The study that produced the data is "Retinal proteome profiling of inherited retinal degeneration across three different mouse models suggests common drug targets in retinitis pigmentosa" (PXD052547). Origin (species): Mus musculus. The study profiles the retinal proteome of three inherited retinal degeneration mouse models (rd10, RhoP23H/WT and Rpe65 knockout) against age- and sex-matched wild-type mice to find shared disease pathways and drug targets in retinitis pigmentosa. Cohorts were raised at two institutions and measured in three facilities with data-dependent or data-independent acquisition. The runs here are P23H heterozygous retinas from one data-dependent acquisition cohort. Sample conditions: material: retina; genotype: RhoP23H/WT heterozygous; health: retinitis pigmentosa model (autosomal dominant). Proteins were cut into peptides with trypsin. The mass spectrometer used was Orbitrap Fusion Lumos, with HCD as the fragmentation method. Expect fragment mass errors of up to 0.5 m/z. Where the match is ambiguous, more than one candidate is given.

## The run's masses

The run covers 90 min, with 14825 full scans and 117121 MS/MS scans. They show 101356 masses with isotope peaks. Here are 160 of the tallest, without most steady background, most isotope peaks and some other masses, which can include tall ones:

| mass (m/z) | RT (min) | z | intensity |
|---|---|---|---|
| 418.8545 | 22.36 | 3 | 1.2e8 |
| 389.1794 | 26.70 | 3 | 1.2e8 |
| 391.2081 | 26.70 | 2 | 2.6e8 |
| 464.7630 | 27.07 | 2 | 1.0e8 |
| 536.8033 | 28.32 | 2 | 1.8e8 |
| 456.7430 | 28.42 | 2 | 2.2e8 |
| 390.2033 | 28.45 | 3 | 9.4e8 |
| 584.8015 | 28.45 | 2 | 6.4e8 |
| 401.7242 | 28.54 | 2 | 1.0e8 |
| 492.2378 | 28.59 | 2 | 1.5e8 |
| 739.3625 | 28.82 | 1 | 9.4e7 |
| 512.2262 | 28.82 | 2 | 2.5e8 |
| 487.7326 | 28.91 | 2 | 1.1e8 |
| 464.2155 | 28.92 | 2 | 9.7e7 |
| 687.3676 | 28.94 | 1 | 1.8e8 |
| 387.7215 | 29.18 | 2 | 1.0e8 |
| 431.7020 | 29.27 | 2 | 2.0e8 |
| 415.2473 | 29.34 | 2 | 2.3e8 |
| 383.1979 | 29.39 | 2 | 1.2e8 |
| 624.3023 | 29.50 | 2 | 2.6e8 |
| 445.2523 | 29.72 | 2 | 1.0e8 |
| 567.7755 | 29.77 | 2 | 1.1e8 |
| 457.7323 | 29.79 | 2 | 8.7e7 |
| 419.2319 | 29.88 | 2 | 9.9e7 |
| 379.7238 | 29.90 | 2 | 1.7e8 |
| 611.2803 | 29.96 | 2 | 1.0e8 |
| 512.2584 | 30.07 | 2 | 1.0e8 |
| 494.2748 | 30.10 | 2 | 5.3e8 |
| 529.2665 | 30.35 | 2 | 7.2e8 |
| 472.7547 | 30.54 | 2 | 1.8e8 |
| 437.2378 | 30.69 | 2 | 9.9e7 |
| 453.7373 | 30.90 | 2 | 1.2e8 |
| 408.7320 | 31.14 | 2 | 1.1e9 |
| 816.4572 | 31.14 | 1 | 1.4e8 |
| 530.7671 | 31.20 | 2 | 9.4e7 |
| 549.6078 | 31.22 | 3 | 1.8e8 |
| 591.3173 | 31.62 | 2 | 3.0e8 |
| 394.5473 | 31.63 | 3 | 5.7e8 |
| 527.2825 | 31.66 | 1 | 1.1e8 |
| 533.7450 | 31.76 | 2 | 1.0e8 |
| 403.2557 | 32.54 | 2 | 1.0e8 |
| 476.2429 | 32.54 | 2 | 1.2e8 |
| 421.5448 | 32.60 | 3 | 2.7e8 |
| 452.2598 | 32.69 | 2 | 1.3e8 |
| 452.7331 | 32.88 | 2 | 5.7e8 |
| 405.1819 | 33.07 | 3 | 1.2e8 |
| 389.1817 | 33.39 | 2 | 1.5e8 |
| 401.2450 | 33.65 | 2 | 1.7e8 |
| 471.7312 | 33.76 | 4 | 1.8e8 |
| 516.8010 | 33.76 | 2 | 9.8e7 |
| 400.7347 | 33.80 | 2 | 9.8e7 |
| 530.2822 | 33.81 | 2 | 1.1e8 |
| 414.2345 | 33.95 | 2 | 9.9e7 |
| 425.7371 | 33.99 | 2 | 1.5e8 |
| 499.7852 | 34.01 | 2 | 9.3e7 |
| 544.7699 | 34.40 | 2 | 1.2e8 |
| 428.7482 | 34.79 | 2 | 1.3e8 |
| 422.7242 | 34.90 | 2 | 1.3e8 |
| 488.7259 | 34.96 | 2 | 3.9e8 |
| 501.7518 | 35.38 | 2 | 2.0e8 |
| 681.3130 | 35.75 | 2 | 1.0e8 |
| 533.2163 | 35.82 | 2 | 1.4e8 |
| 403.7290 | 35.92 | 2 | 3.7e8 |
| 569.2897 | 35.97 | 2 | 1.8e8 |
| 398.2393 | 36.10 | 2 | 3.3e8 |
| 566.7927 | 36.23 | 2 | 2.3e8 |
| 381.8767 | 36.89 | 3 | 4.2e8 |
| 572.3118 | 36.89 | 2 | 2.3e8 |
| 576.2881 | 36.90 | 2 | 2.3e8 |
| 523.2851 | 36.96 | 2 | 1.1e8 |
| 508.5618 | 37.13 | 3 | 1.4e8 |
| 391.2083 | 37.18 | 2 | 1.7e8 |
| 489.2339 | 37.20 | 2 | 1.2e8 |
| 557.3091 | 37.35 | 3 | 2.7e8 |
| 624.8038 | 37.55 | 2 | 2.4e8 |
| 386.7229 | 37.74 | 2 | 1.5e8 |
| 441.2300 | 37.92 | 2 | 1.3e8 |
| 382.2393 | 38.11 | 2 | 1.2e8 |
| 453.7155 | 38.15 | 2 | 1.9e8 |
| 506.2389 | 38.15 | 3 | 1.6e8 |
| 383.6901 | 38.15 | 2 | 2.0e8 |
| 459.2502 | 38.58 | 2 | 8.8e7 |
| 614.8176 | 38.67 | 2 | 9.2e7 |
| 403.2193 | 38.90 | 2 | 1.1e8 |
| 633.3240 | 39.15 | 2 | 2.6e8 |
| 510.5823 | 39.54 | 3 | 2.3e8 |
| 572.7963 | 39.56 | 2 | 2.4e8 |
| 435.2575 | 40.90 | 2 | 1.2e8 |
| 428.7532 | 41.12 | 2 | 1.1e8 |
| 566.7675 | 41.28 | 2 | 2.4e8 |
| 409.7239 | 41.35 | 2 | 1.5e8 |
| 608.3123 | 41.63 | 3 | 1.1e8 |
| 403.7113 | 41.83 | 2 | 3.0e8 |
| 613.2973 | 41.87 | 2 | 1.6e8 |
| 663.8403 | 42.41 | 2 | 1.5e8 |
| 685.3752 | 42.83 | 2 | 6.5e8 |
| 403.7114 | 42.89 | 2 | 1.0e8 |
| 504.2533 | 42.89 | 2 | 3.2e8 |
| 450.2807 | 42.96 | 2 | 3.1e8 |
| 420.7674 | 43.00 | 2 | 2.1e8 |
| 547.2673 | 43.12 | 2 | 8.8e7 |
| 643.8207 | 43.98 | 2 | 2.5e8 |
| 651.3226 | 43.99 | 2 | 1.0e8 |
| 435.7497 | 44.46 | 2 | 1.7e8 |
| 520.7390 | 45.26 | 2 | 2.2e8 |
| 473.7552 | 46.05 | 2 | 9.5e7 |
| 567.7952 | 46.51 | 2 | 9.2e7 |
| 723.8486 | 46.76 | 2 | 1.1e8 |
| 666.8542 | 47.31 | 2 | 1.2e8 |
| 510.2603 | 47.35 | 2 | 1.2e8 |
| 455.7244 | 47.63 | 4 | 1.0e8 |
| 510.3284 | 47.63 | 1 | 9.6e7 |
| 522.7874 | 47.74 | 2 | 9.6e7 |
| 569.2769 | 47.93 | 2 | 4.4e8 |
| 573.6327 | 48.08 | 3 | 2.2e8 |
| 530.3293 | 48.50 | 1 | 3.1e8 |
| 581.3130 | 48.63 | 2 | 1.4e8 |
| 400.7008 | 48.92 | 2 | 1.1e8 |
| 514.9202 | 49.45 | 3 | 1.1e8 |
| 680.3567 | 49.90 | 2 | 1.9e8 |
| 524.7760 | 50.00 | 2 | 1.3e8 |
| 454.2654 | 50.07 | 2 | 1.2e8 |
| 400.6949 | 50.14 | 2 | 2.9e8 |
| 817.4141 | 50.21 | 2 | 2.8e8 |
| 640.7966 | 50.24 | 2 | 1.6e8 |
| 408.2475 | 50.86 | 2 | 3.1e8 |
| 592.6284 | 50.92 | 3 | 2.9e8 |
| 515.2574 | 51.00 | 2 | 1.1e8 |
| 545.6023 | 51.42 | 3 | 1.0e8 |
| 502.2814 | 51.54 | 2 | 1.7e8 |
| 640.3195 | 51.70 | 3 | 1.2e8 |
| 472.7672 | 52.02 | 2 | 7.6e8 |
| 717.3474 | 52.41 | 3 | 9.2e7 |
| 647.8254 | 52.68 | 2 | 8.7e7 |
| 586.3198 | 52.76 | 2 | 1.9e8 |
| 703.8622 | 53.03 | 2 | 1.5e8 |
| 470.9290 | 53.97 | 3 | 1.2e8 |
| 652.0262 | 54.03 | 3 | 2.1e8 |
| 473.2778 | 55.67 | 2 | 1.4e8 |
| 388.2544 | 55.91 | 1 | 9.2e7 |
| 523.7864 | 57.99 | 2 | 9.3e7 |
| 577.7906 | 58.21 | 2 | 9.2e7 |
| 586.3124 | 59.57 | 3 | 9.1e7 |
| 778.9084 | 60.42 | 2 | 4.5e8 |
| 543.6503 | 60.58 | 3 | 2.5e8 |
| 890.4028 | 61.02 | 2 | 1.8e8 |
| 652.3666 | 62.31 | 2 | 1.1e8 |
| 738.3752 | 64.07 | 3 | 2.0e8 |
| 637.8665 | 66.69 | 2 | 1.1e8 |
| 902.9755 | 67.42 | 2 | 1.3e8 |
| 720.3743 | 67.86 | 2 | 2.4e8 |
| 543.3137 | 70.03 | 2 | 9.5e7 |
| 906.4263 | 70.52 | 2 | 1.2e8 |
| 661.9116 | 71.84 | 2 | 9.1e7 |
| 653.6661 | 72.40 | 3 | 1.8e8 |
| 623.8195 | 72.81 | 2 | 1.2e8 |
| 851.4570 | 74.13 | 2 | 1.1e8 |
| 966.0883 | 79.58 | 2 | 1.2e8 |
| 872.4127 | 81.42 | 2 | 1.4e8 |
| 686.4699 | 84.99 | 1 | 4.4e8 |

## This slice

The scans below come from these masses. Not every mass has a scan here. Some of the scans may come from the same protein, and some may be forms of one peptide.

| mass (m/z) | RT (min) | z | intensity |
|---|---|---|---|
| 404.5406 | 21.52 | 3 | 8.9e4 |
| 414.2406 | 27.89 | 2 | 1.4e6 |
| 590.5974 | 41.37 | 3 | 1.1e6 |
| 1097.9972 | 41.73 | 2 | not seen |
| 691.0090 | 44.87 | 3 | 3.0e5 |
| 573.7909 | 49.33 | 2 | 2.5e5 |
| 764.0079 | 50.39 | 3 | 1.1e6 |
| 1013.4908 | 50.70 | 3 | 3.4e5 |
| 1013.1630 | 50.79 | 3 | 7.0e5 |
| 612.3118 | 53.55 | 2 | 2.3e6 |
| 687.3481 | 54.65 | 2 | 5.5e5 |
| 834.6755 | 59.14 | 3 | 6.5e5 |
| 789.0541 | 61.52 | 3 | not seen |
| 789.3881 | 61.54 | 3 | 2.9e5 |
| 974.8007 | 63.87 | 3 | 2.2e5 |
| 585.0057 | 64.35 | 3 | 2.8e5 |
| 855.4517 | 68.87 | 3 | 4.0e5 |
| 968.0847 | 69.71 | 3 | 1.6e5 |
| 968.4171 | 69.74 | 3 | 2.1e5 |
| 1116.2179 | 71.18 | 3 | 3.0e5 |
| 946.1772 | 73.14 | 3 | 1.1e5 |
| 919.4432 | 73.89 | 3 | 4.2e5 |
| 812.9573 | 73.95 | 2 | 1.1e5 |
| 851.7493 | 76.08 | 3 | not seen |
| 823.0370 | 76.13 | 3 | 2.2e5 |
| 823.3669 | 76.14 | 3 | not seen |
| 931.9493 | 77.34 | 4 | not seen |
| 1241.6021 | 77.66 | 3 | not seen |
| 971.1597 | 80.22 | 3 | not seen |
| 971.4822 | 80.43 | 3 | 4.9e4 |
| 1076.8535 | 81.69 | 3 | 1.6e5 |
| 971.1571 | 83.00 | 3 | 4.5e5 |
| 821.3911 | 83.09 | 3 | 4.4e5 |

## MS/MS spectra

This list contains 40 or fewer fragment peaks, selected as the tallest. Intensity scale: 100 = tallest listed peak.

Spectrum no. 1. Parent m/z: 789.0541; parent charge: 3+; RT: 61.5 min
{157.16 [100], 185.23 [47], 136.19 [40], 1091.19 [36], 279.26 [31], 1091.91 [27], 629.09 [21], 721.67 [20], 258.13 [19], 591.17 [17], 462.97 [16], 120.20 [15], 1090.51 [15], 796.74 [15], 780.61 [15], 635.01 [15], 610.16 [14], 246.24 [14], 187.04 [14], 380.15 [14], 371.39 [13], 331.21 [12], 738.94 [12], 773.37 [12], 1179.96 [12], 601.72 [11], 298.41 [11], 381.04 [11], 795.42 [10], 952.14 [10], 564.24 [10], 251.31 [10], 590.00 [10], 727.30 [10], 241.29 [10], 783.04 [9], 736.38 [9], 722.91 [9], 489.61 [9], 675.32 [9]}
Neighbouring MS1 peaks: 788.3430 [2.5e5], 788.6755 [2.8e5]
Top candidate: AIYDTPC[Carbamidomethyl]IQAESDKWQQALK
Certainty: fairly confident, 90%
From: 26S proteasome non-ATPase regulatory subunit 12 (Psmd12, Q9D8W5)
Matched peaks:
ion	m/z
imm Y	136.19
a2	157.16
b2	185.23
y3	331.21
b5	564.24
y16+++	635.01
b12++	675.32
y6	773.37
parent-H2O+++	783.04
b14++	796.74
y16++	952.14
y18++	1091.19

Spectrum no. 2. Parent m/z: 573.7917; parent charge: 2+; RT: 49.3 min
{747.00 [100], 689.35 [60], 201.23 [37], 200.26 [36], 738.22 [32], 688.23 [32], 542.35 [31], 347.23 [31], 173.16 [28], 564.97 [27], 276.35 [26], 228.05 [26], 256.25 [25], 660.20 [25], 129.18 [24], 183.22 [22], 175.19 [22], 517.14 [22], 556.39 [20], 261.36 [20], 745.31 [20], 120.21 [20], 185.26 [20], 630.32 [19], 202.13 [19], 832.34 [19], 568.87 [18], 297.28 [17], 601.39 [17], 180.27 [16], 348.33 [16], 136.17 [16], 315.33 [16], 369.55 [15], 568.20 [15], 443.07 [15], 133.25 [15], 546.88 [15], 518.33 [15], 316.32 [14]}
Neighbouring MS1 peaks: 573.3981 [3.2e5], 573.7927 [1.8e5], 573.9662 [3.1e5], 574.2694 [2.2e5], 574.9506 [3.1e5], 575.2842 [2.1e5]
Top candidate: NSLSDLNIDR
Certainty: confident, 99%
From: Rho GTPase-activating protein 35 (Arhgap35, Q91YM2)
Matched peaks:
ion	m/z
y1	175.19
b3	315.33
b5 or y4	517.14
parent-H2O++	564.97
y5 or b6	630.32
y6	745.31
y7	832.34

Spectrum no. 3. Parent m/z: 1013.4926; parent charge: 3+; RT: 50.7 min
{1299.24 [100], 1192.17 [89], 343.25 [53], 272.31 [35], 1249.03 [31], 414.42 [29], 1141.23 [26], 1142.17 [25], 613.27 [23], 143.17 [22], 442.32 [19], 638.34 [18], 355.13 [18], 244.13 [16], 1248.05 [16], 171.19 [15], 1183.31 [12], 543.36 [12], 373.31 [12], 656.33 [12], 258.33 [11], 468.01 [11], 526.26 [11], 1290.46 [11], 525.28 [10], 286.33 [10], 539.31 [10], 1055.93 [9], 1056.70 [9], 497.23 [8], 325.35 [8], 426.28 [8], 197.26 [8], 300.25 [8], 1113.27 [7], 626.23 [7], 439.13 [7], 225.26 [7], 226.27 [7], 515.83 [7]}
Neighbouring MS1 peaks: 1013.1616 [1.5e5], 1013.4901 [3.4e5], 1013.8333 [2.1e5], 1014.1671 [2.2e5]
Top candidate: AVDGVTLTGIN[Deamidated]QTGDQSGQNKPGSVSSYEK
Certainty: doubtful, 25%
Alternative assignments: AVDGVTLTGINQTGDQSGQN[Deamidated]KPGSVSSYEK (doubtful, 25%); AVDGVTLTGINQ[Deamidated]TGDQSGQNKPGSVSSYEK (doubtful, 10%); AVDGVTLTGINQTGDQSGQ[Deamidated]NKPGSVSSYEK (doubtful, 10%); other (doubtful, 30%)
From: a variant or close relative of Protein kinase C and casein kinase substrate in neurons protein 2 (Pacsin2, Q9WVE8), if the peptide is right
Matched peaks under the best match:
ion	m/z
a2	143.17
b2	171.19
a3 or y2-H2O	258.33
b6++	272.31
b3	286.33
b4	343.25
y3	439.13
b5	442.32
b6-H2O	525.28
y4	526.26
b6	543.36
y5	613.27
b7-H2O	638.34
b7	656.33
y21++	1113.27
y23-H2O++	1183.31
y23++	1192.17
y24++	1249.03
y25++	1299.24

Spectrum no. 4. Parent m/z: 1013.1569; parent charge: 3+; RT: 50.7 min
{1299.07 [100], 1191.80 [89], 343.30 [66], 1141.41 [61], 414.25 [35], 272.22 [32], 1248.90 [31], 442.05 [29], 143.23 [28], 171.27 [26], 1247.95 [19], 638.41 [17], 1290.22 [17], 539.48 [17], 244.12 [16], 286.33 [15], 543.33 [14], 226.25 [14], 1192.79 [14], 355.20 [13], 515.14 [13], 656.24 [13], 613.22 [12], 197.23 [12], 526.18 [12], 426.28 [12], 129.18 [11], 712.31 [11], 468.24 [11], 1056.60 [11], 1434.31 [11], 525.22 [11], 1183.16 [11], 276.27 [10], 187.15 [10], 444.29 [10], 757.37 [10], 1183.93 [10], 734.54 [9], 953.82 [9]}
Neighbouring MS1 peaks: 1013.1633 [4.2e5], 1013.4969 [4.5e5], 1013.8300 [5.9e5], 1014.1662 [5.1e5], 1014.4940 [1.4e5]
Top candidate: AVDGVTLTGINQTGDQSGQNKPGSVSSYEK
Certainty: fairly confident, 90%
From: a variant or close relative of Protein kinase C and casein kinase substrate in neurons protein 2 (Pacsin2, Q9WVE8)
Matched peaks:
ion	m/z
y1-H2O	129.18
a2	143.23
b2	171.27
b6++	272.22
y2	276.27
b3	286.33
b4	343.30
a5	414.25
b5	442.05
b6-H2O	525.22
y4	526.18
b6	543.33
y5	613.22
b7-H2O	638.41
b7	656.24
y6	712.31
y14++	734.54
b8	757.37
y22++	1141.41
y23++	1191.80
y24++ or b26-H2O++	1247.95
y25++	1299.07
y28++	1434.31

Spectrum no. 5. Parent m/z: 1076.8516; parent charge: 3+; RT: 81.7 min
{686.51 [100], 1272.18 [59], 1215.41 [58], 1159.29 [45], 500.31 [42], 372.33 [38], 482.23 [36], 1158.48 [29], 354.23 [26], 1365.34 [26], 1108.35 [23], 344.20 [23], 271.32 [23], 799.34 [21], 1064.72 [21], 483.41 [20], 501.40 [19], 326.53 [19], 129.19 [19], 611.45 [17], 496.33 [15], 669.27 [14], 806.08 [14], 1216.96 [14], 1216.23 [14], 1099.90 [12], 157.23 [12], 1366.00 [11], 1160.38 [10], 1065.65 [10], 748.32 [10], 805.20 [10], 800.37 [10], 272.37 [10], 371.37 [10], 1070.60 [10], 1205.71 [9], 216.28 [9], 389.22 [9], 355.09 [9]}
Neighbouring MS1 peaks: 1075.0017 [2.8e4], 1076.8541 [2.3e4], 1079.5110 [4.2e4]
Top candidate: EQLTEGEEIAQEIDGRFTSIPC[Carbamidomethyl]SQPQHK as its M+1 isotope
Certainty: doubtful, 30%
Alternative assignments: EQ[Deamidated]LTEGEEIAQEIDGRFTSIPC[Carbamidomethyl]SQPQHK (doubtful, 10%); other (tentative, 60%)
From: Rho GTPase-activating protein 35 (Arhgap35, Q91YM2), if the peptide is right
Matched peaks under the best match:
ion	m/z
y1-H2O	129.19
b3-NH3	354.23
b3-NH3 isotope	355.09
b3	371.37
y18++	1064.72
parent-H2O+++	1070.60
y19++	1099.90

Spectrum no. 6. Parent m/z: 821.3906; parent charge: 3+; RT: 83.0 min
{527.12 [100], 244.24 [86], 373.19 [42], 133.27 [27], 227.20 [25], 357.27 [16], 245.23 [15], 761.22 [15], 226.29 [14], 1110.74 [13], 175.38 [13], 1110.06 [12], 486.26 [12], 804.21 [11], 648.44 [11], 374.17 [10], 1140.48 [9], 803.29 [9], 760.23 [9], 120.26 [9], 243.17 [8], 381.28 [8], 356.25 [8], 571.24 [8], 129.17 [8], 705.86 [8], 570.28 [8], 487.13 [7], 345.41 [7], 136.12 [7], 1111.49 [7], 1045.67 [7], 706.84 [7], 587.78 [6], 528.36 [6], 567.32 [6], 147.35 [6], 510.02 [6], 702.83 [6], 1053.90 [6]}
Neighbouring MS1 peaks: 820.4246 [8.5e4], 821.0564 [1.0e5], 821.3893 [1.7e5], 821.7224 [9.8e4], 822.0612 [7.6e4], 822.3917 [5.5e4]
Top candidate: DQELYFFHELSPGSC[Carbamidomethyl]FFLPK as its M+1 isotope
Certainty: leaning, 75%
Alternative assignments: DQ[Deamidated]ELYFFHELSPGSC[Carbamidomethyl]FFLPK (doubtful, 5%); other (doubtful, 20%)
From: Threonine--tRNA ligase 1, cytoplasmic (Tars1, Q9D0R2), if the peptide is right
Matched peaks under the best match:
ion	m/z
imm F	120.26
y1-H2O	129.17
imm Y	136.12
y1	147.35
y2-H2O	226.29
y2-NH3 or b2-NH3	227.20
y2	244.24
b3-NH3	356.25
y3	357.27
b3	373.19
b3 isotope	374.17
b4	486.26
y9++	527.12
y10++	570.28
y13++	760.23

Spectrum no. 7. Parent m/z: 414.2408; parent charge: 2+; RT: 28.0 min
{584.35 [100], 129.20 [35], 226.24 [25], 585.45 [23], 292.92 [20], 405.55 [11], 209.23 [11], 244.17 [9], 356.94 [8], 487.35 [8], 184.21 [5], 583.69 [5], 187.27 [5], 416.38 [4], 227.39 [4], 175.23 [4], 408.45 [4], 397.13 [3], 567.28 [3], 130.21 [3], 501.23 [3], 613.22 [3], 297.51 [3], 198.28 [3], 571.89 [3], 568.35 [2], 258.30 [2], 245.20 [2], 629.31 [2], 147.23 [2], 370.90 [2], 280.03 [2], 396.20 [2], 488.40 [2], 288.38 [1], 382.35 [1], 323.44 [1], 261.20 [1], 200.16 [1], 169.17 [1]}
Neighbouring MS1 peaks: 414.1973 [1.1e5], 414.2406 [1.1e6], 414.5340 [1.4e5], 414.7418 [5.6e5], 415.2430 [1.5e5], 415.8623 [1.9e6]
Top candidate: DKPAQIR
Certainty: fairly confident, 90%
Alternative assignments: SVGRPSPK (doubtful, 5%)
Matched peaks under the best match:
ion	m/z
y1	175.23
b2-H2O	226.24
b2	244.17
y5++	292.92
y6++	356.94
parent-H2O++	405.55
y3	416.38
y4	487.35
y4 isotope	488.40
y5-NH3	567.28
y5	584.35
y5 isotope	585.45

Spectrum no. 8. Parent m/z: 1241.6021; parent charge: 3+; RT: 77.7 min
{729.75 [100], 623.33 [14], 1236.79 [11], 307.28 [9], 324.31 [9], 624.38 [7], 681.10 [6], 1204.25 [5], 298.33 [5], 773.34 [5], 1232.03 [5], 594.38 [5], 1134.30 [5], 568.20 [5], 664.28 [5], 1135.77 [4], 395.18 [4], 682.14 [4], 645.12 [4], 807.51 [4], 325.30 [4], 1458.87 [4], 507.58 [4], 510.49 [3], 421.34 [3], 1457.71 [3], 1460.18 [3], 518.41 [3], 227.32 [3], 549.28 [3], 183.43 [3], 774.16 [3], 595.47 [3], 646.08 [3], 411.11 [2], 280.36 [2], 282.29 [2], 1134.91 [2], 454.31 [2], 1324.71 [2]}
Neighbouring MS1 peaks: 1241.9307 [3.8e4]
Top candidate: APMPLLPSPPPPEPESSEDPISPPEPQDLSSSIC[Carbamidomethyl]K
Certainty: fairly confident, 90%
From: Methyl-CpG-binding protein 2 (Mecp2, Q9Z2D6)
Matched peaks:
ion	m/z
b3-H2O	282.29
y2	307.28
b5	510.49
y5	594.38
b6	623.33
b6 isotope	624.38
y6-NH3	664.28
y13++	729.75
b8	807.51
b13	1324.71
y13	1457.71
y27++	1458.87

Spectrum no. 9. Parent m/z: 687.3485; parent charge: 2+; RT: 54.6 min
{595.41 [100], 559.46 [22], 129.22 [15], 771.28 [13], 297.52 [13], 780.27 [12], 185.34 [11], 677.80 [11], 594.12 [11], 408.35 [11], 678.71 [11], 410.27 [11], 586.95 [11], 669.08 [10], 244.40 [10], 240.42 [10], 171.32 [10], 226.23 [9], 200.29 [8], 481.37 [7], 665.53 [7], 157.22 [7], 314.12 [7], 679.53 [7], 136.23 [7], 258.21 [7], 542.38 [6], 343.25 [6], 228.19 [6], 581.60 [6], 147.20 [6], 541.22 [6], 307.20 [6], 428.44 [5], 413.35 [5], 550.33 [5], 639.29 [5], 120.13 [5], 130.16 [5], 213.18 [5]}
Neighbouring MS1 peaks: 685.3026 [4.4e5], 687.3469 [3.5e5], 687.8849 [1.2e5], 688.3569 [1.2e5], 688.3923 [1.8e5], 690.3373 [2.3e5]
Top candidate: PSPQAIWSVTC[Carbamidomethyl]K
Certainty: confident, 99%
From: Tectonin beta-propeller repeat-containing protein 1 (Tecpr1, Q80VP0)
Matched peaks:
ion	m/z
y1-H2O	129.22
y1	147.20
a2	157.22
y2	307.20
y3	408.35
b4	410.27
b5	481.37
y5 or b6	594.12
y10++	595.41
y6 or b7	780.27

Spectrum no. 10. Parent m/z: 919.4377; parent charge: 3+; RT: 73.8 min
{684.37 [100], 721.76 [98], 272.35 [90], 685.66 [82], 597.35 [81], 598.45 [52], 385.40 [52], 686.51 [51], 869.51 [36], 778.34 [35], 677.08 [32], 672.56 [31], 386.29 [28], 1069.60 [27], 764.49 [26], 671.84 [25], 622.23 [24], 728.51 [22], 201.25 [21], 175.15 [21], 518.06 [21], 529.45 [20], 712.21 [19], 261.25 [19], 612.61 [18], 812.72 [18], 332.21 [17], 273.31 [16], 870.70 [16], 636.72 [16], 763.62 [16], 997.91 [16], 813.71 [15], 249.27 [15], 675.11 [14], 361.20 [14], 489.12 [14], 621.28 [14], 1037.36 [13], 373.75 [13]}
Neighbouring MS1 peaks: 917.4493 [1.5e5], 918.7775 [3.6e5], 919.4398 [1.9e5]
Top candidate: [Acetyl]-DIGIGVSGQEGMQAVMASDFAISQFR
Certainty: fairly confident, 90%
From: Phospholipid-transporting ATPase VD (Atp10d, Q8K2X1)
Matched peaks:
ion	m/z
y1	175.15
y6++	361.20
b6	597.35
b7	684.37
y13++	721.76
b9	869.51
b9 isotope	870.70
y19++ or b11-H2O	1037.36

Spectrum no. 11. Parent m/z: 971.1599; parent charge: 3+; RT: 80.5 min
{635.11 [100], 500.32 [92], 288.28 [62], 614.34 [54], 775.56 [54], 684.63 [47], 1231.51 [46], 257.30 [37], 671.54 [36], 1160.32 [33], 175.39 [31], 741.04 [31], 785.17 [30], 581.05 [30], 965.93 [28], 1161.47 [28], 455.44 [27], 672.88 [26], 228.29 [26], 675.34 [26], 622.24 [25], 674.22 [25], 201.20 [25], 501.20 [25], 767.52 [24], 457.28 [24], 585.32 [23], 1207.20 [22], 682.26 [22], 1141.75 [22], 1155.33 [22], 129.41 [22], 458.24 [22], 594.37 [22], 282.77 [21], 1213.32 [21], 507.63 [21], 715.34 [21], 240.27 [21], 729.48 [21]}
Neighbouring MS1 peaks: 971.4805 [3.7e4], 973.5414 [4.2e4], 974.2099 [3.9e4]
Top candidate: KPSETQELVQQVLSLATQDSDNPDLR
Certainty: confident, 99%
From: AP-2 complex subunit beta (Ap2b1, Q9DBG3)
Matched peaks:
ion	m/z
y1	175.39
y2	288.28
b8++	457.28
y4	500.32
y4 isotope	501.20
y10++	581.05
y5	614.34
b11++	635.11
b6	671.54
y12++	672.88
b12++	684.63
y6	729.48
b13++	741.04
b14-H2O++	775.56
y10	1160.32
y10 isotope	1161.47
y11	1231.51

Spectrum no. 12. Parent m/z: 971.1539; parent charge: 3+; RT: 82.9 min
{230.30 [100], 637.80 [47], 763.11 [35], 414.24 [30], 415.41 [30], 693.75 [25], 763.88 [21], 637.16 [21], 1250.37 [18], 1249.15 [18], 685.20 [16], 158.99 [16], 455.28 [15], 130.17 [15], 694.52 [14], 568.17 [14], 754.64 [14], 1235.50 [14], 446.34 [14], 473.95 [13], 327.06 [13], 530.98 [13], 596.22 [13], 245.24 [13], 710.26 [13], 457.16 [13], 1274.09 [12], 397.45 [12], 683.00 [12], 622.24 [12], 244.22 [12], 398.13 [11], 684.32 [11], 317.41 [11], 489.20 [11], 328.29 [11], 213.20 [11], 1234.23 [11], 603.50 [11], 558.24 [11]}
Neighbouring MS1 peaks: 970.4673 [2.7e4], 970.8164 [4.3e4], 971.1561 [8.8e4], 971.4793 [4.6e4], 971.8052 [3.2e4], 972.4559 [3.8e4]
Top candidate: DGIEPGHIPGSVNIPFTEFLTN[Deamidated]EGLEK
Certainty: doubtful, 20%
Alternative assignments: DGIEPGHIPGSVN[Deamidated]IPFTEFLTNEGLEK (doubtful, 20%); DGIEPGHIPGSVNIPFTEFLTNEGLEK as its M+1 isotope (doubtful, 5%); other (tentative, 55%)
From: 3-mercaptopyruvate sulfurtransferase (Mpst, Q99J99), if the peptide is right
Matched peaks under the best match:
ion	m/z
y1-NH3	130.17
y4	446.34
b11++	530.98
y5-NH3	558.24
b13++	637.80
b14++	693.75
y13++	763.11
y23++	1249.15

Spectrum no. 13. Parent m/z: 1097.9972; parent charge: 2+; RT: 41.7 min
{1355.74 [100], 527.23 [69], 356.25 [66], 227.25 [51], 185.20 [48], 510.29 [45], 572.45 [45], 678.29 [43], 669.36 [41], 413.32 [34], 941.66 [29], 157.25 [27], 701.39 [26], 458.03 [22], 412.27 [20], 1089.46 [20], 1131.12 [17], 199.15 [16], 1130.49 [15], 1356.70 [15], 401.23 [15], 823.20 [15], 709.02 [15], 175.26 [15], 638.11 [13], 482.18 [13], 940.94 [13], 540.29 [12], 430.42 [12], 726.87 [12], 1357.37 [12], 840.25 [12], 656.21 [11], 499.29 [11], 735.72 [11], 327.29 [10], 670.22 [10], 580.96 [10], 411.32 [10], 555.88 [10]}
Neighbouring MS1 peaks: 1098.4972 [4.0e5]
Top candidate: ALEPEEGNPQTEAQENGPER
Certainty: confident, 99%
From: 17S U2 SnRNP complex component HTATSF1 (Htatsf1, Q8BGC0)
Matched peaks:
ion	m/z
a2 or y1-H2O	157.25
y1	175.26
b2	185.20
y3	401.23
b4	411.32
b5	540.29
y5	572.45
b6	669.36
b6 isotope	670.22
y12++	678.29
y6	701.39
y13++	735.72
b8	840.25
y17++	941.66
y10	1130.49
y12	1355.74
y12 isotope	1356.70

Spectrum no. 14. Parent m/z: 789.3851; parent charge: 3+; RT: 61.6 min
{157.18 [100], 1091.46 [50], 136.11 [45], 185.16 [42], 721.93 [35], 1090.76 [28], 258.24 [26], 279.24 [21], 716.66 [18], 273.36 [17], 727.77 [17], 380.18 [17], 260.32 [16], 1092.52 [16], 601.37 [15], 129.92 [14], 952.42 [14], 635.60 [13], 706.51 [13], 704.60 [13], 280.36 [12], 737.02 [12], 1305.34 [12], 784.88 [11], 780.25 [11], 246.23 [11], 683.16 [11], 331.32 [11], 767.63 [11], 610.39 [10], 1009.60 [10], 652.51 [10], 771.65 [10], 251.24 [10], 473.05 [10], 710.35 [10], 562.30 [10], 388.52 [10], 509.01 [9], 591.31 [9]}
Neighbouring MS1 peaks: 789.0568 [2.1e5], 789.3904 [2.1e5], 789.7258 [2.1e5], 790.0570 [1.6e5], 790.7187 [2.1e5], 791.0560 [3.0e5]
Top candidate: AIYDTPC[Carbamidomethyl]IQ[Deamidated]AESDKWQQALK
Certainty: doubtful, 35%
Alternative assignments: AIYDTPC[Carbamidomethyl]IQAESDKWQQ[Deamidated]ALK (doubtful, 25%); AIYDTPC[Carbamidomethyl]IQAESDKWQ[Deamidated]QALK (doubtful, 15%); AIYDTPC[Carbamidomethyl]IQAESDKWQQALK as its M+1 isotope (doubtful, 5%); other (doubtful, 20%)
From: 26S proteasome non-ATPase regulatory subunit 12 (Psmd12, Q9D8W5)
Matched peaks under the best match:
ion	m/z
imm Y	136.11
a2	157.18
b2	185.16
y2	260.32
y3	331.32
y8++	509.01
y16+++	635.60
y11++	652.51
y12++	716.66
y16++	952.42
b17-H2O++	1009.60
y18++	1091.46

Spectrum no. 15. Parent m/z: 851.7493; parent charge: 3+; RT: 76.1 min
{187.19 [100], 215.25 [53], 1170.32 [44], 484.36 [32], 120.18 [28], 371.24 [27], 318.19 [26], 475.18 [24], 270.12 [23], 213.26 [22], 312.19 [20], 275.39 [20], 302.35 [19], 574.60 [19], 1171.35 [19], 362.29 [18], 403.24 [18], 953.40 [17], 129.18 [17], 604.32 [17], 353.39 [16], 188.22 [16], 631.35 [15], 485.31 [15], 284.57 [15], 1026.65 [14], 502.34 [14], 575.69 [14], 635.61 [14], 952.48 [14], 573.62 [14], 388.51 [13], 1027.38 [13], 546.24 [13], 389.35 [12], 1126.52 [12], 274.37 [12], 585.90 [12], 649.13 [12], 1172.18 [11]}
Top candidate: DVSSLFPDVVN[Deamidated]C[Carbamidomethyl]MQTDNLELKK
Certainty: doubtful, 30%
Alternative assignments: DVSSLFPDVVNC[Carbamidomethyl]MQTDN[Deamidated]LELKK (doubtful, 25%); DVSSLFPDVVNC[Carbamidomethyl]MQ[Deamidated]TDNLELKK (doubtful, 15%); DVSSLFPDVVNC[Carbamidomethyl]MQTDNLELKK as its M+1 isotope (doubtful, 15%); other (doubtful, 15%)
From: AP-2 complex subunit beta (Ap2b1, Q9DBG3)
Matched peaks under the best match:
ion	m/z
imm F	120.18
y1-H2O	129.18
a2	187.19
b2	215.25
a3	274.37
y2	275.39
b3	302.35
y3	388.51
b5-H2O	484.36
b5	502.34
b6-H2O	631.35
y16++ or b17-H2O++	953.40
y17++	1026.65
y19++	1126.52
y20++	1170.32

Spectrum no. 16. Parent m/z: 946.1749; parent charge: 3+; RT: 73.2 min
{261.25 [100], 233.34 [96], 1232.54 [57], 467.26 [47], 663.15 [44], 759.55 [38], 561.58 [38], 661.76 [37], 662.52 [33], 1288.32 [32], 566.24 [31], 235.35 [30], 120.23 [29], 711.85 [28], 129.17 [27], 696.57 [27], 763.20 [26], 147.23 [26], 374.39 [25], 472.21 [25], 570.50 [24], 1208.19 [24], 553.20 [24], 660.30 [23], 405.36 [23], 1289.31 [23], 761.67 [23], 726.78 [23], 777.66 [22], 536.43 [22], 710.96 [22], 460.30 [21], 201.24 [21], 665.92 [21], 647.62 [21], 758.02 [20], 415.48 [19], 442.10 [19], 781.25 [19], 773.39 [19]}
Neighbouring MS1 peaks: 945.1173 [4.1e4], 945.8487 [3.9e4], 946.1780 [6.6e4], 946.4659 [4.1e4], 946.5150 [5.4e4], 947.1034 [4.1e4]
Top candidate: LFLNEDDKPHNPMVNAGAIVVTSLIK as its M+1 isotope
Certainty: leaning, 70%
Alternative assignments: LFLNEDDKPHNPMVN[Deamidated]AGAIVVTSLIK (doubtful, 10%); other (doubtful, 20%)
From: Glutaminase kidney isoform, mitochondrial (Gls, D3Z7P3)
Matched peaks under the best match:
ion	m/z
imm F	120.23
y1-H2O	129.17
y1	147.23
a2	233.34
b2	261.25
b3	374.39
y4	460.30
y11++	536.43
y5	561.58
b12++	710.96
y7	759.55
b23++	1232.54
y24++	1288.32

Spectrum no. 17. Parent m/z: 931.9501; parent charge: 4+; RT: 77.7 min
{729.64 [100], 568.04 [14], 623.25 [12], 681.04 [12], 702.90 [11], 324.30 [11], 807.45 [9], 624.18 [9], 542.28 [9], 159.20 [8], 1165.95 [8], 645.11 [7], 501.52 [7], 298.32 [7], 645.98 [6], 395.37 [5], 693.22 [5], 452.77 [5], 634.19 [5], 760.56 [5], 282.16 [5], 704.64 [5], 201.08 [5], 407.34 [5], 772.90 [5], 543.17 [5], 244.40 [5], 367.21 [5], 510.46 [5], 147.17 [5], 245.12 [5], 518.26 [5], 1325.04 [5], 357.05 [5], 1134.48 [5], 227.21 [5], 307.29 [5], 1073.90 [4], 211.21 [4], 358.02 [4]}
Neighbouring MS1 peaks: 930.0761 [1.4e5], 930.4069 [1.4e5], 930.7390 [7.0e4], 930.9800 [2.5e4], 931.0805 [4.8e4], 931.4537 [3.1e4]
Top candidate: APMPLLPSPPPPEPESSEDPISPPEPQDLSSSIC[Carbamidomethyl]K as its M+2 isotope
Certainty: fairly confident, 90%
From: Methyl-CpG-binding protein 2 (Mecp2, Q9Z2D6)
Matched peaks:
ion	m/z
y1	147.17
b3-H2O	282.16
y10++	568.04
b6	623.25
y12++ or y6	681.04
y13++	729.64
y14++	772.90
b8	807.45
y10	1134.48

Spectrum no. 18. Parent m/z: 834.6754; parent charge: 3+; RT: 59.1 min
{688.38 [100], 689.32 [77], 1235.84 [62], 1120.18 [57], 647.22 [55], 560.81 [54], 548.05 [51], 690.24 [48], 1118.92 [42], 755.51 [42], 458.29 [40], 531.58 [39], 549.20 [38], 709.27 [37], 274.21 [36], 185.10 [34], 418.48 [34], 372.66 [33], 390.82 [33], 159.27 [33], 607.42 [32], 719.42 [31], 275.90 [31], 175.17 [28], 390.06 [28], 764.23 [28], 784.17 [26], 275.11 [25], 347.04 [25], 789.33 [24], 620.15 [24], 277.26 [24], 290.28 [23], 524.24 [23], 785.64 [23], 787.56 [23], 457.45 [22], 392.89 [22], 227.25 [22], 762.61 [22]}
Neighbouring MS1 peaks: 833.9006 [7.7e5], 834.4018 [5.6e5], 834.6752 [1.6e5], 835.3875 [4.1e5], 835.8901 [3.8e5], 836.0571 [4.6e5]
Top candidate: NPC[Carbamidomethyl]GEEDLEGWSDVEHGGDGWR as its M+1 isotope
Certainty: tentative, 55%
Alternative assignments: other (tentative, 45%)
From: F-box only protein 2 (Fbxo2, Q80UW2), if the peptide is right
Matched peaks:
ion	m/z
imm W	159.27
y1	175.17
y7++	392.89
y3	418.48
y8++	457.45
y6	647.22
y20+++	764.23
y7 or b7-H2O	784.17

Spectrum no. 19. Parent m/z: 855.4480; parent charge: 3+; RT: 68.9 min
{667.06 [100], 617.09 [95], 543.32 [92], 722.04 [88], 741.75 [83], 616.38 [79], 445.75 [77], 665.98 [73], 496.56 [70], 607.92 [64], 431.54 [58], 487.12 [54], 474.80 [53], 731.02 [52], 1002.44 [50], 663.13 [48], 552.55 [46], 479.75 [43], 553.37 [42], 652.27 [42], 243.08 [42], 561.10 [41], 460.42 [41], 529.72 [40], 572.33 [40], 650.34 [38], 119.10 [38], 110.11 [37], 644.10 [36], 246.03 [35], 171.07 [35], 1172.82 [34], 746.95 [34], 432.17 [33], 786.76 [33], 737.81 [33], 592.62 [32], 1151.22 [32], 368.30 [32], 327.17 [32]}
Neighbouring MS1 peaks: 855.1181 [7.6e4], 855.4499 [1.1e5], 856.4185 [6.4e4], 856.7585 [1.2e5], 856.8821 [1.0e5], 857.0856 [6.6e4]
Top candidate: no peptide assigned

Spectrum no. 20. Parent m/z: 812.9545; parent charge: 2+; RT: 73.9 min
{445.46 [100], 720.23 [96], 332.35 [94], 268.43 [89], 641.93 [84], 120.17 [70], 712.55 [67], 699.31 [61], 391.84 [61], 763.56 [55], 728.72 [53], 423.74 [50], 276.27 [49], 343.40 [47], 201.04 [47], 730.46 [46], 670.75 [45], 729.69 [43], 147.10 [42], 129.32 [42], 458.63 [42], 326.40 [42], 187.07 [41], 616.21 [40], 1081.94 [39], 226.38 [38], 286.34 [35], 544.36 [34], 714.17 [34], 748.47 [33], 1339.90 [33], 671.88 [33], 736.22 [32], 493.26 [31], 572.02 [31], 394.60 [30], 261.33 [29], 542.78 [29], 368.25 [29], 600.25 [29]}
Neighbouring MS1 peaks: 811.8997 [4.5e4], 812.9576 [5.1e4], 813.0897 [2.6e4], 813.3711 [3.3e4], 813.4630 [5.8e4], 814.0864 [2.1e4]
Top candidate: VSVGPLDQVWVIANK
Certainty: confident, 99%
From: Tectonin beta-propeller repeat-containing protein 1 (Tecpr1, Q80VP0)
Matched peaks:
ion	m/z
y1-H2O	129.32
y1	147.10
b2	187.07
y2	261.33
b3	286.34
y3	332.35
b4	343.40
y4	445.46
y5	544.36
y11++	641.93
y12++	670.75
y6-H2O	712.55
y13++	720.23
y6	730.46
y14++	763.56
y12	1339.90

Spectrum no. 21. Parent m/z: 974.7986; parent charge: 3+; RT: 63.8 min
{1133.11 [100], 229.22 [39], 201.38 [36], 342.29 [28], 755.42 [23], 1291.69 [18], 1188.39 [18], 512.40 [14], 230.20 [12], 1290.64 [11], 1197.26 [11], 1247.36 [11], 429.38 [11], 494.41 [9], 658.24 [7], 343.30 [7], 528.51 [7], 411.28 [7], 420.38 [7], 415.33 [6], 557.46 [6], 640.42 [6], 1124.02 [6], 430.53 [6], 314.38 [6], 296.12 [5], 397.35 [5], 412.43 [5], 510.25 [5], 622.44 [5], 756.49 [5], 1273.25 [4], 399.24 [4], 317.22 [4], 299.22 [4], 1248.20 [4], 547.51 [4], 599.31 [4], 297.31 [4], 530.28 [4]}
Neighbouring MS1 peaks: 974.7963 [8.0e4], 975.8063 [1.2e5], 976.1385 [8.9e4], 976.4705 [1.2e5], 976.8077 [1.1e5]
Top candidate: DLLSTQPSETLASSDSFASTQ[Deamidated]PTHSWK
Certainty: tentative, 45%
Alternative assignments: DLLSTQPSETLASSDSFASTQPTHSWK as its M+1 isotope (doubtful, 35%); other (doubtful, 20%)
From: Survival of motor neuron-related-splicing factor 30 (Smndc1, Q8BGT7), if the peptide is right
Matched peaks under the best match:
ion	m/z
a2	201.38
b2	229.22
a3	314.38
b3	342.29
b4-H2O	411.28
y3	420.38
b4	429.38
b5-H2O	512.40
b5	530.28
y4	557.46
y6 or b7	755.42
y21++ or b22++	1133.11
y22-H2O++	1188.39
y22++	1197.26
y23++	1247.36
y11	1290.64

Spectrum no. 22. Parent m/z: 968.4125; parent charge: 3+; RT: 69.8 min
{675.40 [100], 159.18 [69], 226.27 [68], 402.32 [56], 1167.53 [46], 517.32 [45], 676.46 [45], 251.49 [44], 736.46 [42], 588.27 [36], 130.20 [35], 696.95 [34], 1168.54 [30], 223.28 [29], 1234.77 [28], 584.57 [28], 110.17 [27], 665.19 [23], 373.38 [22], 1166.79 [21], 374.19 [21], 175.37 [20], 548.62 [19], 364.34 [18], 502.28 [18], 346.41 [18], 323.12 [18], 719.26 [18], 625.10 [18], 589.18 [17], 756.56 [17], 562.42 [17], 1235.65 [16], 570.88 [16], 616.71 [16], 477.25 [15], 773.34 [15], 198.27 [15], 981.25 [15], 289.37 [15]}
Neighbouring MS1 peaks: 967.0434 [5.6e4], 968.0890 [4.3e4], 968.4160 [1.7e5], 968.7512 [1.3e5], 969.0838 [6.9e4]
Top candidate: ANHGPGMAMNWPQFEDEEWSADLNR as its M+1 isotope
Certainty: leaning, 65%
Alternative assignments: ANHGPGMAMNWPQ[Deamidated]FEDEEWSADLNR (doubtful, 15%); other (doubtful, 20%)
From: a variant or close relative of Protein kinase C and casein kinase substrate in neurons protein 2 (Pacsin2, Q9WVE8), if the peptide is right
Matched peaks under the best match:
ion	m/z
imm H	110.17
imm W	159.18
y1	175.37
y2	289.37
b3	323.12
y3	402.32
b5	477.25
y4	517.32
b11++	584.57
y5	588.27
y5 isotope	589.18
b7	665.19
y6	675.40
y6 isotope	676.46
b13++	696.95
b8-NH3	719.26
b8	736.46
b10	981.25
b11	1167.53
b11 isotope	1168.54
y10	1234.77
y10 isotope	1235.65

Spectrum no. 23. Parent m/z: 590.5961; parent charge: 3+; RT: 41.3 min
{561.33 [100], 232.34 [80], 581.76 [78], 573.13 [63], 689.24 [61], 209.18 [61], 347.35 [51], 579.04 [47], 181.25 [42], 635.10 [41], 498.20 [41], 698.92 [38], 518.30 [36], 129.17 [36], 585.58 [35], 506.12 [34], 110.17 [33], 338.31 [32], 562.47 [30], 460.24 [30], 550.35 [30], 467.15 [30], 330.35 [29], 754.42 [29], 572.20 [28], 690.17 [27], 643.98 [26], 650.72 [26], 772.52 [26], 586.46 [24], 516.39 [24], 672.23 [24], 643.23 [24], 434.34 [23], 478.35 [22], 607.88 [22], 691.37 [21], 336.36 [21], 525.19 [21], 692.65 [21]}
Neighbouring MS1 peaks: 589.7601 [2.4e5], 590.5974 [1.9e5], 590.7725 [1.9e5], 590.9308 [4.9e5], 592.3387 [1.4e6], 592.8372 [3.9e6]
Top candidate: EPEEADHC[Carbamidomethyl]IQTLDGR
Certainty: confident, 99%
From: 17S U2 SnRNP complex component HTATSF1 (Htatsf1, Q8BGC0)
Matched peaks:
ion	m/z
imm H	110.17
y2	232.34
b6++ or y6-H2O++	336.36
y3	347.35
y4	460.24
b4-H2O	467.15
y9++	550.35
y5	561.33
y5 isotope	562.47
y10++	607.88
y11++ or a6	643.23
y6	689.24
y6 isotope	690.17
y13++	772.52

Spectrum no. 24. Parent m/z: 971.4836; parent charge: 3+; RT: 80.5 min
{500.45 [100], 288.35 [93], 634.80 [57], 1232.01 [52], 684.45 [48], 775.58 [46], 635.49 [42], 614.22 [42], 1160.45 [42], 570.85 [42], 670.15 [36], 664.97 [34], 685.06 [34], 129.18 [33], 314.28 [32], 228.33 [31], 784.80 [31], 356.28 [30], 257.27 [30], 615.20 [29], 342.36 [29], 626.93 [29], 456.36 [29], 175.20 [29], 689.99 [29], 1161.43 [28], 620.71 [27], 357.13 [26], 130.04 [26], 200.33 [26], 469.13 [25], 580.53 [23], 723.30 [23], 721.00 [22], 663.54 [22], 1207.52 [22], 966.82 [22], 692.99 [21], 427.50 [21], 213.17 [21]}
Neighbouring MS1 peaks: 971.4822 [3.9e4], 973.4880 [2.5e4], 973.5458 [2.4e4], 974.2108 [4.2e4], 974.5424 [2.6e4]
Top candidate: KPSETQELVQQVLSLATQDSDNPDLR as its M+1 isotope
Certainty: doubtful, 30%
Alternative assignments: KPSETQELVQQ[Deamidated]VLSLATQDSDNPDLR (doubtful, 25%); KPSETQELVQ[Deamidated]QVLSLATQDSDNPDLR (doubtful, 10%); KPSETQ[Deamidated]ELVQQVLSLATQDSDNPDLR (doubtful, 10%); other (doubtful, 25%)
From: AP-2 complex subunit beta (Ap2b1, Q9DBG3), if the peptide is right
Matched peaks under the best match:
ion	m/z
y1	175.20
y2	288.35
y4	500.45
b10++	570.85
y5	614.22
b11++	634.80
b12++	684.45
b14-H2O++	775.58
b14++	784.80
y10	1160.45
y10 isotope	1161.43

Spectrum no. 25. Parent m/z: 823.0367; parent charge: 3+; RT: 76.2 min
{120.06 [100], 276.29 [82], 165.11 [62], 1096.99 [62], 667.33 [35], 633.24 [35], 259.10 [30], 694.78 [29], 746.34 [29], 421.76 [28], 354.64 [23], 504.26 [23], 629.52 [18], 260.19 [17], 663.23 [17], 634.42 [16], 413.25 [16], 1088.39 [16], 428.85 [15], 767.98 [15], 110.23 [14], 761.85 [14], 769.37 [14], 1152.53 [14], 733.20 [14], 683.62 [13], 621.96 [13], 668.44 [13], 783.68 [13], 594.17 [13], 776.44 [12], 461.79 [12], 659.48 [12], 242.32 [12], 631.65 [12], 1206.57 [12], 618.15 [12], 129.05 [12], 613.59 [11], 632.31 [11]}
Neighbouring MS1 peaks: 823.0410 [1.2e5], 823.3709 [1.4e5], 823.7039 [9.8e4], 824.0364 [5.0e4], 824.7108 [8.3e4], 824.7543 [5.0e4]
Top candidate: FQQDDAHIFC[Carbamidomethyl]AMEQIEDEIK
Certainty: confident, 99%
From: Threonine--tRNA ligase 1, cytoplasmic (Tars1, Q9D0R2)
Matched peaks:
ion	m/z
imm H	110.23
imm F	120.06
y1-H2O	129.05
y2-H2O	242.32
b2-NH3	259.10
b2	276.29
b7++	421.76
y4	504.26
b10++	631.65
y5	633.24
y5 isotope	634.42
b11++	667.33
y11++	683.62
b12++	733.20
y6	746.34

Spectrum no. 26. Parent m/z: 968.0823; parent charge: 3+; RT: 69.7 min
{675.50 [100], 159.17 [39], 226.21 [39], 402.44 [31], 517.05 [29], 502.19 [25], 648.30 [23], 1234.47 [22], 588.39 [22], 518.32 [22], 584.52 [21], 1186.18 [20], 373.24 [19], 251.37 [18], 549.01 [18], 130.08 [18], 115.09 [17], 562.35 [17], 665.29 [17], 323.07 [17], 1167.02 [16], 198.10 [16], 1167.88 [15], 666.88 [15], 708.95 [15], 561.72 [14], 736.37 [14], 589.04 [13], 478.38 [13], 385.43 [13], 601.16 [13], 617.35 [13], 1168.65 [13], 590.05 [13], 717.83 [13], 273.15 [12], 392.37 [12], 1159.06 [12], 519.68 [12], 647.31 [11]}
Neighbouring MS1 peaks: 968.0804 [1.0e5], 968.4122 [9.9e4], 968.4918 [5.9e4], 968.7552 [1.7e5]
Top candidate: ANHGPGMAMNWPQFEDEEWSADLNR
Certainty: fairly confident, 90%
From: a variant or close relative of Protein kinase C and casein kinase substrate in neurons protein 2 (Pacsin2, Q9WVE8)
Matched peaks:
ion	m/z
imm W	159.17
b3	323.07
y3	402.44
y4 or b6-NH3	517.05
b11++	584.52
y5	588.39
b7-H2O	647.31
b7-NH3	648.30
b7	665.29
y6	675.50
b8	736.37
y10	1234.47

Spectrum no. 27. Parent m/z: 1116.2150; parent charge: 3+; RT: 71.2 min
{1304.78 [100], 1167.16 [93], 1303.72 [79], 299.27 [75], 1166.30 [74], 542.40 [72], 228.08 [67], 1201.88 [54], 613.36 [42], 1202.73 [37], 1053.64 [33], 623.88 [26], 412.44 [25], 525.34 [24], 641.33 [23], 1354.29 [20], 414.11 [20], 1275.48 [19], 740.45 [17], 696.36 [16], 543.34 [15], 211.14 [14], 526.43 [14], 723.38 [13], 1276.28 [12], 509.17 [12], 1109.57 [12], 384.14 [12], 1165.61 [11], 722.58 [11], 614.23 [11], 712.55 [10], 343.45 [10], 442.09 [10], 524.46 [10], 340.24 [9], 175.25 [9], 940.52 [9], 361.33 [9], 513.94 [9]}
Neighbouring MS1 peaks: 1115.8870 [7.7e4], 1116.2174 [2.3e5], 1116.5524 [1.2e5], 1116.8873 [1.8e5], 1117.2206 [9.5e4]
Top candidate: VQALNDVGFAPEPAAVMGHSGEDLPMVAPGNVR as its M+1 isotope
Certainty: leaning, 75%
Alternative assignments: other (doubtful, 25%)
From: Neuronal cell adhesion molecule (Nrcam, Q810U4), if the peptide is right
Matched peaks:
ion	m/z
y1	175.25
b2-NH3	211.14
b2	228.08
b3	299.27
b4	412.44
y5-NH3	525.34
y5	542.40
y5 isotope	543.34
y6	613.36
y6 isotope	614.23
b6	641.33
y7	712.55
b7-NH3	723.38
b7	740.45
y9	940.52
y10	1053.64
y23++	1166.30
y24++	1201.88
y25++	1275.48
y26++	1303.72

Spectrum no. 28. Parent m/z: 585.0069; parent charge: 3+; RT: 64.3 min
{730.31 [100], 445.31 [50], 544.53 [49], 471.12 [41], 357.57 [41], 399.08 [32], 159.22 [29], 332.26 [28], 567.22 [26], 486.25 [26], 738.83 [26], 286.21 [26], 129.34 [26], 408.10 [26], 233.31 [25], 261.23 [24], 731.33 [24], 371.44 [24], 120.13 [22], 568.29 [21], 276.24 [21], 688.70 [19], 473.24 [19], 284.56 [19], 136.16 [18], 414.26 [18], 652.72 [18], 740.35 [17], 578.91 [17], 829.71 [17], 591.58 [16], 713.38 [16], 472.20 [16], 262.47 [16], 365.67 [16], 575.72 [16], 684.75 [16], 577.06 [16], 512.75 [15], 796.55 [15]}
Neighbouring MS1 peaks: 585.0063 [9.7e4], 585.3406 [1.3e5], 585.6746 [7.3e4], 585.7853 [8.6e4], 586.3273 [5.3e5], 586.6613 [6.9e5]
Compared with scan 20, this peptide measures about 128.10 Da heavier. Recurring here: scan 20's y2, y3, y4, y5 and y6. Shifted by that mass: that scan's b3 to 414.26 (b4 here), b4 to 471.12 (b5 here).
Top candidate: KVSVGPLDQVWVIANK
Certainty: confident, 99%
From: Tectonin beta-propeller repeat-containing protein 1 (Tecpr1, Q80VP0)
Matched peaks:
ion	m/z
imm W	159.22
y2	261.23
y3	332.26
b8++	399.08
b4	414.26
y4	445.31
b5	471.12
b5 isotope	472.20
b10++	512.75
y5	544.53
y6-NH3	713.38
y6	730.31
y6 isotope	731.33
b8	796.55
y7	829.71

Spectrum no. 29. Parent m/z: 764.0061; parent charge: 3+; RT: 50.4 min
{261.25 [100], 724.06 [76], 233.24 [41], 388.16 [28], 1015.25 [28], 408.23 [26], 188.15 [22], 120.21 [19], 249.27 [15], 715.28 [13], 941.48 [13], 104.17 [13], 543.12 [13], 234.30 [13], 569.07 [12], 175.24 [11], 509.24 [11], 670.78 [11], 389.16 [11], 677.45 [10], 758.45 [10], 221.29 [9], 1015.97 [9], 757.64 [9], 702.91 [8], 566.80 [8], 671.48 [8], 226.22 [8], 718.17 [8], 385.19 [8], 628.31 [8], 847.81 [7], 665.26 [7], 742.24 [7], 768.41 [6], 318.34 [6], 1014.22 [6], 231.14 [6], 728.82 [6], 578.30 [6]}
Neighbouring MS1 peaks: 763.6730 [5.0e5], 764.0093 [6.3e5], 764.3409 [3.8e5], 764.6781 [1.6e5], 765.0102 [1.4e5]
Top candidate: MEFTSSC[Carbamidomethyl]PNVSERNFDNVR as its M+1 isotope
Certainty: fairly confident, 85%
Alternative assignments: other (doubtful, 15%)
From: Beta-crystallin A1 (Cryba1, P02525)
Matched peaks:
ion	m/z
imm M	104.17
imm F	120.21
y1	175.24
a2	233.24
b2	261.25
y3	388.16
b3	408.23
b4	509.24
y9++	569.07
b5-H2O	578.30
y16+++	628.31
b6-H2O	665.26
y12++	724.06
y14++	847.81
y16++	941.48
y17++	1015.25

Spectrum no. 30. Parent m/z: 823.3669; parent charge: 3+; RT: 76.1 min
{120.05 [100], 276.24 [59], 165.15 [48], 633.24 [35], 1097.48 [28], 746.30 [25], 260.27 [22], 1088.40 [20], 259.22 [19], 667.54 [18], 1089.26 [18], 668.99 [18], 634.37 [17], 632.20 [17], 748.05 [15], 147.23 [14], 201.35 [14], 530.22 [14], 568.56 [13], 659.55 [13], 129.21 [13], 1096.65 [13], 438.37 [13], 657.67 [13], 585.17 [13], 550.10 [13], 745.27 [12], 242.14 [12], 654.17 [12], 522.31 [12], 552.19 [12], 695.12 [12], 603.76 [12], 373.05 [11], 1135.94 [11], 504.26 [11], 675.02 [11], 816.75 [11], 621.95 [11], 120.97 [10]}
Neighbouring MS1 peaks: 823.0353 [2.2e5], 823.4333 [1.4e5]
Top candidate: FQQDDAHIFC[Carbamidomethyl]AMEQIEDEIK as its M+1 isotope
Certainty: tentative, 50%
Alternative assignments: FQQDDAHIFC[Carbamidomethyl]AMEQ[Deamidated]IEDEIK (doubtful, 20%); FQQ[Deamidated]DDAHIFC[Carbamidomethyl]AMEQIEDEIK (doubtful, 15%); other (doubtful, 15%)
From: Threonine--tRNA ligase 1, cytoplasmic (Tars1, Q9D0R2)
Matched peaks under the best match:
ion	m/z
imm F	120.05
y1-H2O	129.21
y1	147.23
b2-NH3	259.22
y2	260.27
b2	276.24
y4	504.26
y10++	603.76
b10++	632.20
y5	633.24
b11++	667.54
y12-H2O++	748.05
y18++	1096.65

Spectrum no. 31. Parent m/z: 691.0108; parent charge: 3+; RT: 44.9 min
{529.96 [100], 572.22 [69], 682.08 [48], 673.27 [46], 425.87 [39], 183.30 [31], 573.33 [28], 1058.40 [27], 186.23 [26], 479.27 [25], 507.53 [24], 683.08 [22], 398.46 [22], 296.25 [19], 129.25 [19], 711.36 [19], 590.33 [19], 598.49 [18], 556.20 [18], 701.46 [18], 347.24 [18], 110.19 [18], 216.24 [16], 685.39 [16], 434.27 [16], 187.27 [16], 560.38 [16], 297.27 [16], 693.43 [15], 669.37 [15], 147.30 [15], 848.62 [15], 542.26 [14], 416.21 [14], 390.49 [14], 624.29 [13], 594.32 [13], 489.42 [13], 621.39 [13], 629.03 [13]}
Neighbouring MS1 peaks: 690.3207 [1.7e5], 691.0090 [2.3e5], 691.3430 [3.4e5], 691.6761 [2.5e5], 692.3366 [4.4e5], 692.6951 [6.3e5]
Top candidate: SAHGTLGSSSQPLFEPQAEK
Certainty: confident, 99%
From: Solute carrier organic anion transporter family member 4A1 (Slco4a1, Q8K078)
Matched peaks:
ion	m/z
imm H	110.19
y1	147.30
b3	296.25
y3	347.24
b10-H2O++	434.27
b11++	507.53
y9++	529.96
b12++	556.20
y5	572.22
y5 isotope	573.33
b7	624.29
parent-H2O+++	685.39
b8-H2O	693.43
y6	701.46
b8	711.36
y7	848.62
y9	1058.40

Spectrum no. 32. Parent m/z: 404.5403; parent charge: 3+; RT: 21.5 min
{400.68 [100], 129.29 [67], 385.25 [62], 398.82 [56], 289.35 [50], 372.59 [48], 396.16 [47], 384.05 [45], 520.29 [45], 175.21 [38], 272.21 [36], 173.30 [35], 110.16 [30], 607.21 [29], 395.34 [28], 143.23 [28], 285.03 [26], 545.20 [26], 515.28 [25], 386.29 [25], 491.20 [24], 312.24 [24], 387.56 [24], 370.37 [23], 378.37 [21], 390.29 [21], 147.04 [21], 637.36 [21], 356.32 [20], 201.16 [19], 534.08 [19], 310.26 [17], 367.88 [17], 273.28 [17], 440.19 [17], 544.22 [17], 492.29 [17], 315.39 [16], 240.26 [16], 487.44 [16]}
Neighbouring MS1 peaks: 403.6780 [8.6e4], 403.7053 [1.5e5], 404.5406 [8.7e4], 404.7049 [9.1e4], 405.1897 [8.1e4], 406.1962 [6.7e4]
Top candidate: RQVMEQQHR
Certainty: leaning, 75%
Alternative assignments: other (doubtful, 25%)
From: Ena/VASP-like protein (Evl, P70429), if the peptide is right
Matched peaks:
ion	m/z
imm H	110.16
a1	129.29
b2++	143.23
y1	175.21
b2 or y4++	285.03
y2	312.24
a3	356.32
b3	384.05
parent-H2O+++	398.82
y3	440.19
b4	515.28

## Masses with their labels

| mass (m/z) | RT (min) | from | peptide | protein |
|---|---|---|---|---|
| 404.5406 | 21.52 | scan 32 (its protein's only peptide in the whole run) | RQVMEQQHR (uncertain) | Evl, if the peptide is right (rests on one peptide) |
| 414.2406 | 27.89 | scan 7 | DKPAQIR | - |
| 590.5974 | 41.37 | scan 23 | EPEEADHC[Carbamidomethyl]IQTLDGR | Htatsf1 |
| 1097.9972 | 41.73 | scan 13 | ALEPEEGNPQTEAQENGPER | Htatsf1 |
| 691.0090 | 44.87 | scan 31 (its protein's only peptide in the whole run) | SAHGTLGSSSQPLFEPQAEK | Slco4a1 (rests on one peptide) |
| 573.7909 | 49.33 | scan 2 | NSLSDLNIDR | Arhgap35 |
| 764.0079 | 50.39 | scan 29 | MEFTSSC[Carbamidomethyl]PNVSERNFDNVR as its M+1 isotope | Cryba1 |
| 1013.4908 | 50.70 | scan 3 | AVDGVTLTGIN[Deamidated]QTGDQSGQNKPGSVSSYEK (only a guess) | a variant or close relative of Pacsin2, if the peptide is right |
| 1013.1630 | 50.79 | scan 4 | AVDGVTLTGINQTGDQSGQNKPGSVSSYEK | a variant or close relative of Pacsin2 |
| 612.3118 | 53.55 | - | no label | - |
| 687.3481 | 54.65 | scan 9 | PSPQAIWSVTC[Carbamidomethyl]K | Tecpr1 |
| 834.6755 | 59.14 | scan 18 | NPC[Carbamidomethyl]GEEDLEGWSDVEHGGDGWR as its M+1 isotope (uncertain) | Fbxo2, if the peptide is right |
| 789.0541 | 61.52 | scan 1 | AIYDTPC[Carbamidomethyl]IQAESDKWQQALK | Psmd12 |
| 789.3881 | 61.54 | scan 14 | AIYDTPC[Carbamidomethyl]IQ[Deamidated]AESDKWQQALK (modification uncertain) | Psmd12 |
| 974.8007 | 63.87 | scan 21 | DLLSTQPSETLASSDSFASTQ[Deamidated]PTHSWK (only a guess) | Smndc1, if the peptide is right |
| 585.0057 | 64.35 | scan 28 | KVSVGPLDQVWVIANK | Tecpr1 |
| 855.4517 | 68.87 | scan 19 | no label | - |
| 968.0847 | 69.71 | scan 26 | ANHGPGMAMNWPQFEDEEWSADLNR | a variant or close relative of Pacsin2 |
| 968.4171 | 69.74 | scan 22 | ANHGPGMAMNWPQFEDEEWSADLNR as its M+1 isotope (uncertain) | a variant or close relative of Pacsin2, if the peptide is right |
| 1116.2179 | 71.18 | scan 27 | VQALNDVGFAPEPAAVMGHSGEDLPMVAPGNVR as its M+1 isotope (uncertain) | Nrcam, if the peptide is right |
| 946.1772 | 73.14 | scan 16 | LFLNEDDKPHNPMVNAGAIVVTSLIK as its M+1 isotope (uncertain) | Gls |
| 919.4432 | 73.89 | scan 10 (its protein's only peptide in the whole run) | [Acetyl]-DIGIGVSGQEGMQAVMASDFAISQFR | Atp10d (rests on one peptide) |
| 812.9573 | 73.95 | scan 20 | VSVGPLDQVWVIANK | Tecpr1 |
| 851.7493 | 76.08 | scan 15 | DVSSLFPDVVN[Deamidated]C[Carbamidomethyl]MQTDNLELKK (modification uncertain) | Ap2b1 |
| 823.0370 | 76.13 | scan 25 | FQQDDAHIFC[Carbamidomethyl]AMEQIEDEIK | Tars1 |
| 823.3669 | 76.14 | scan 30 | FQQDDAHIFC[Carbamidomethyl]AMEQIEDEIK as its M+1 isotope (modification uncertain) | Tars1 |
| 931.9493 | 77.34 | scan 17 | APMPLLPSPPPPEPESSEDPISPPEPQDLSSSIC[Carbamidomethyl]K as its M+2 isotope | Mecp2 |
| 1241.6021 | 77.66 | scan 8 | APMPLLPSPPPPEPESSEDPISPPEPQDLSSSIC[Carbamidomethyl]K | Mecp2 |
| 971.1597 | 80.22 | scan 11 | KPSETQELVQQVLSLATQDSDNPDLR | Ap2b1 |
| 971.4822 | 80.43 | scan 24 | KPSETQELVQQVLSLATQDSDNPDLR as its M+1 isotope (only a guess) | Ap2b1, if the peptide is right |
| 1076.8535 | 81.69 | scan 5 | EQLTEGEEIAQEIDGRFTSIPC[Carbamidomethyl]SQPQHK as its M+1 isotope (only a guess) | Arhgap35, if the peptide is right |
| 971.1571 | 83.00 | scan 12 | DGIEPGHIPGSVNIPFTEFLTN[Deamidated]EGLEK (only a guess) | Mpst, if the peptide is right |
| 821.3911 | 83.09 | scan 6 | DQELYFFHELSPGSC[Carbamidomethyl]FFLPK as its M+1 isotope (uncertain) | Tars1, if the peptide is right |

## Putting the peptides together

- Scans 4 and 26: 2 peptides of Protein kinase C and casein kinase substrate in neurons protein 2 (Pacsin2, Q9WVE8) or of its close relatives. Scans 3 and 22 may belong here too.
- Scans 9, 20 and 28: 3 peptides of Tectonin beta-propeller repeat-containing protein 1 (Tecpr1, Q80VP0). These scans cover residues 731-742 and 1085-1100 of its 1166 residues.
- Scans 11 and 15: 2 peptides of AP-2 complex subunit beta (Ap2b1, Q9DBG3). These scans cover residues 46-67 and 495-520 of its 937 residues. Scan 24 may belong here too.
- Scans 13 and 23: 2 peptides of 17S U2 SnRNP complex component HTATSF1 (Htatsf1, Q8BGC0). These scans cover residues 322-336 and 481-500 of its 757 residues.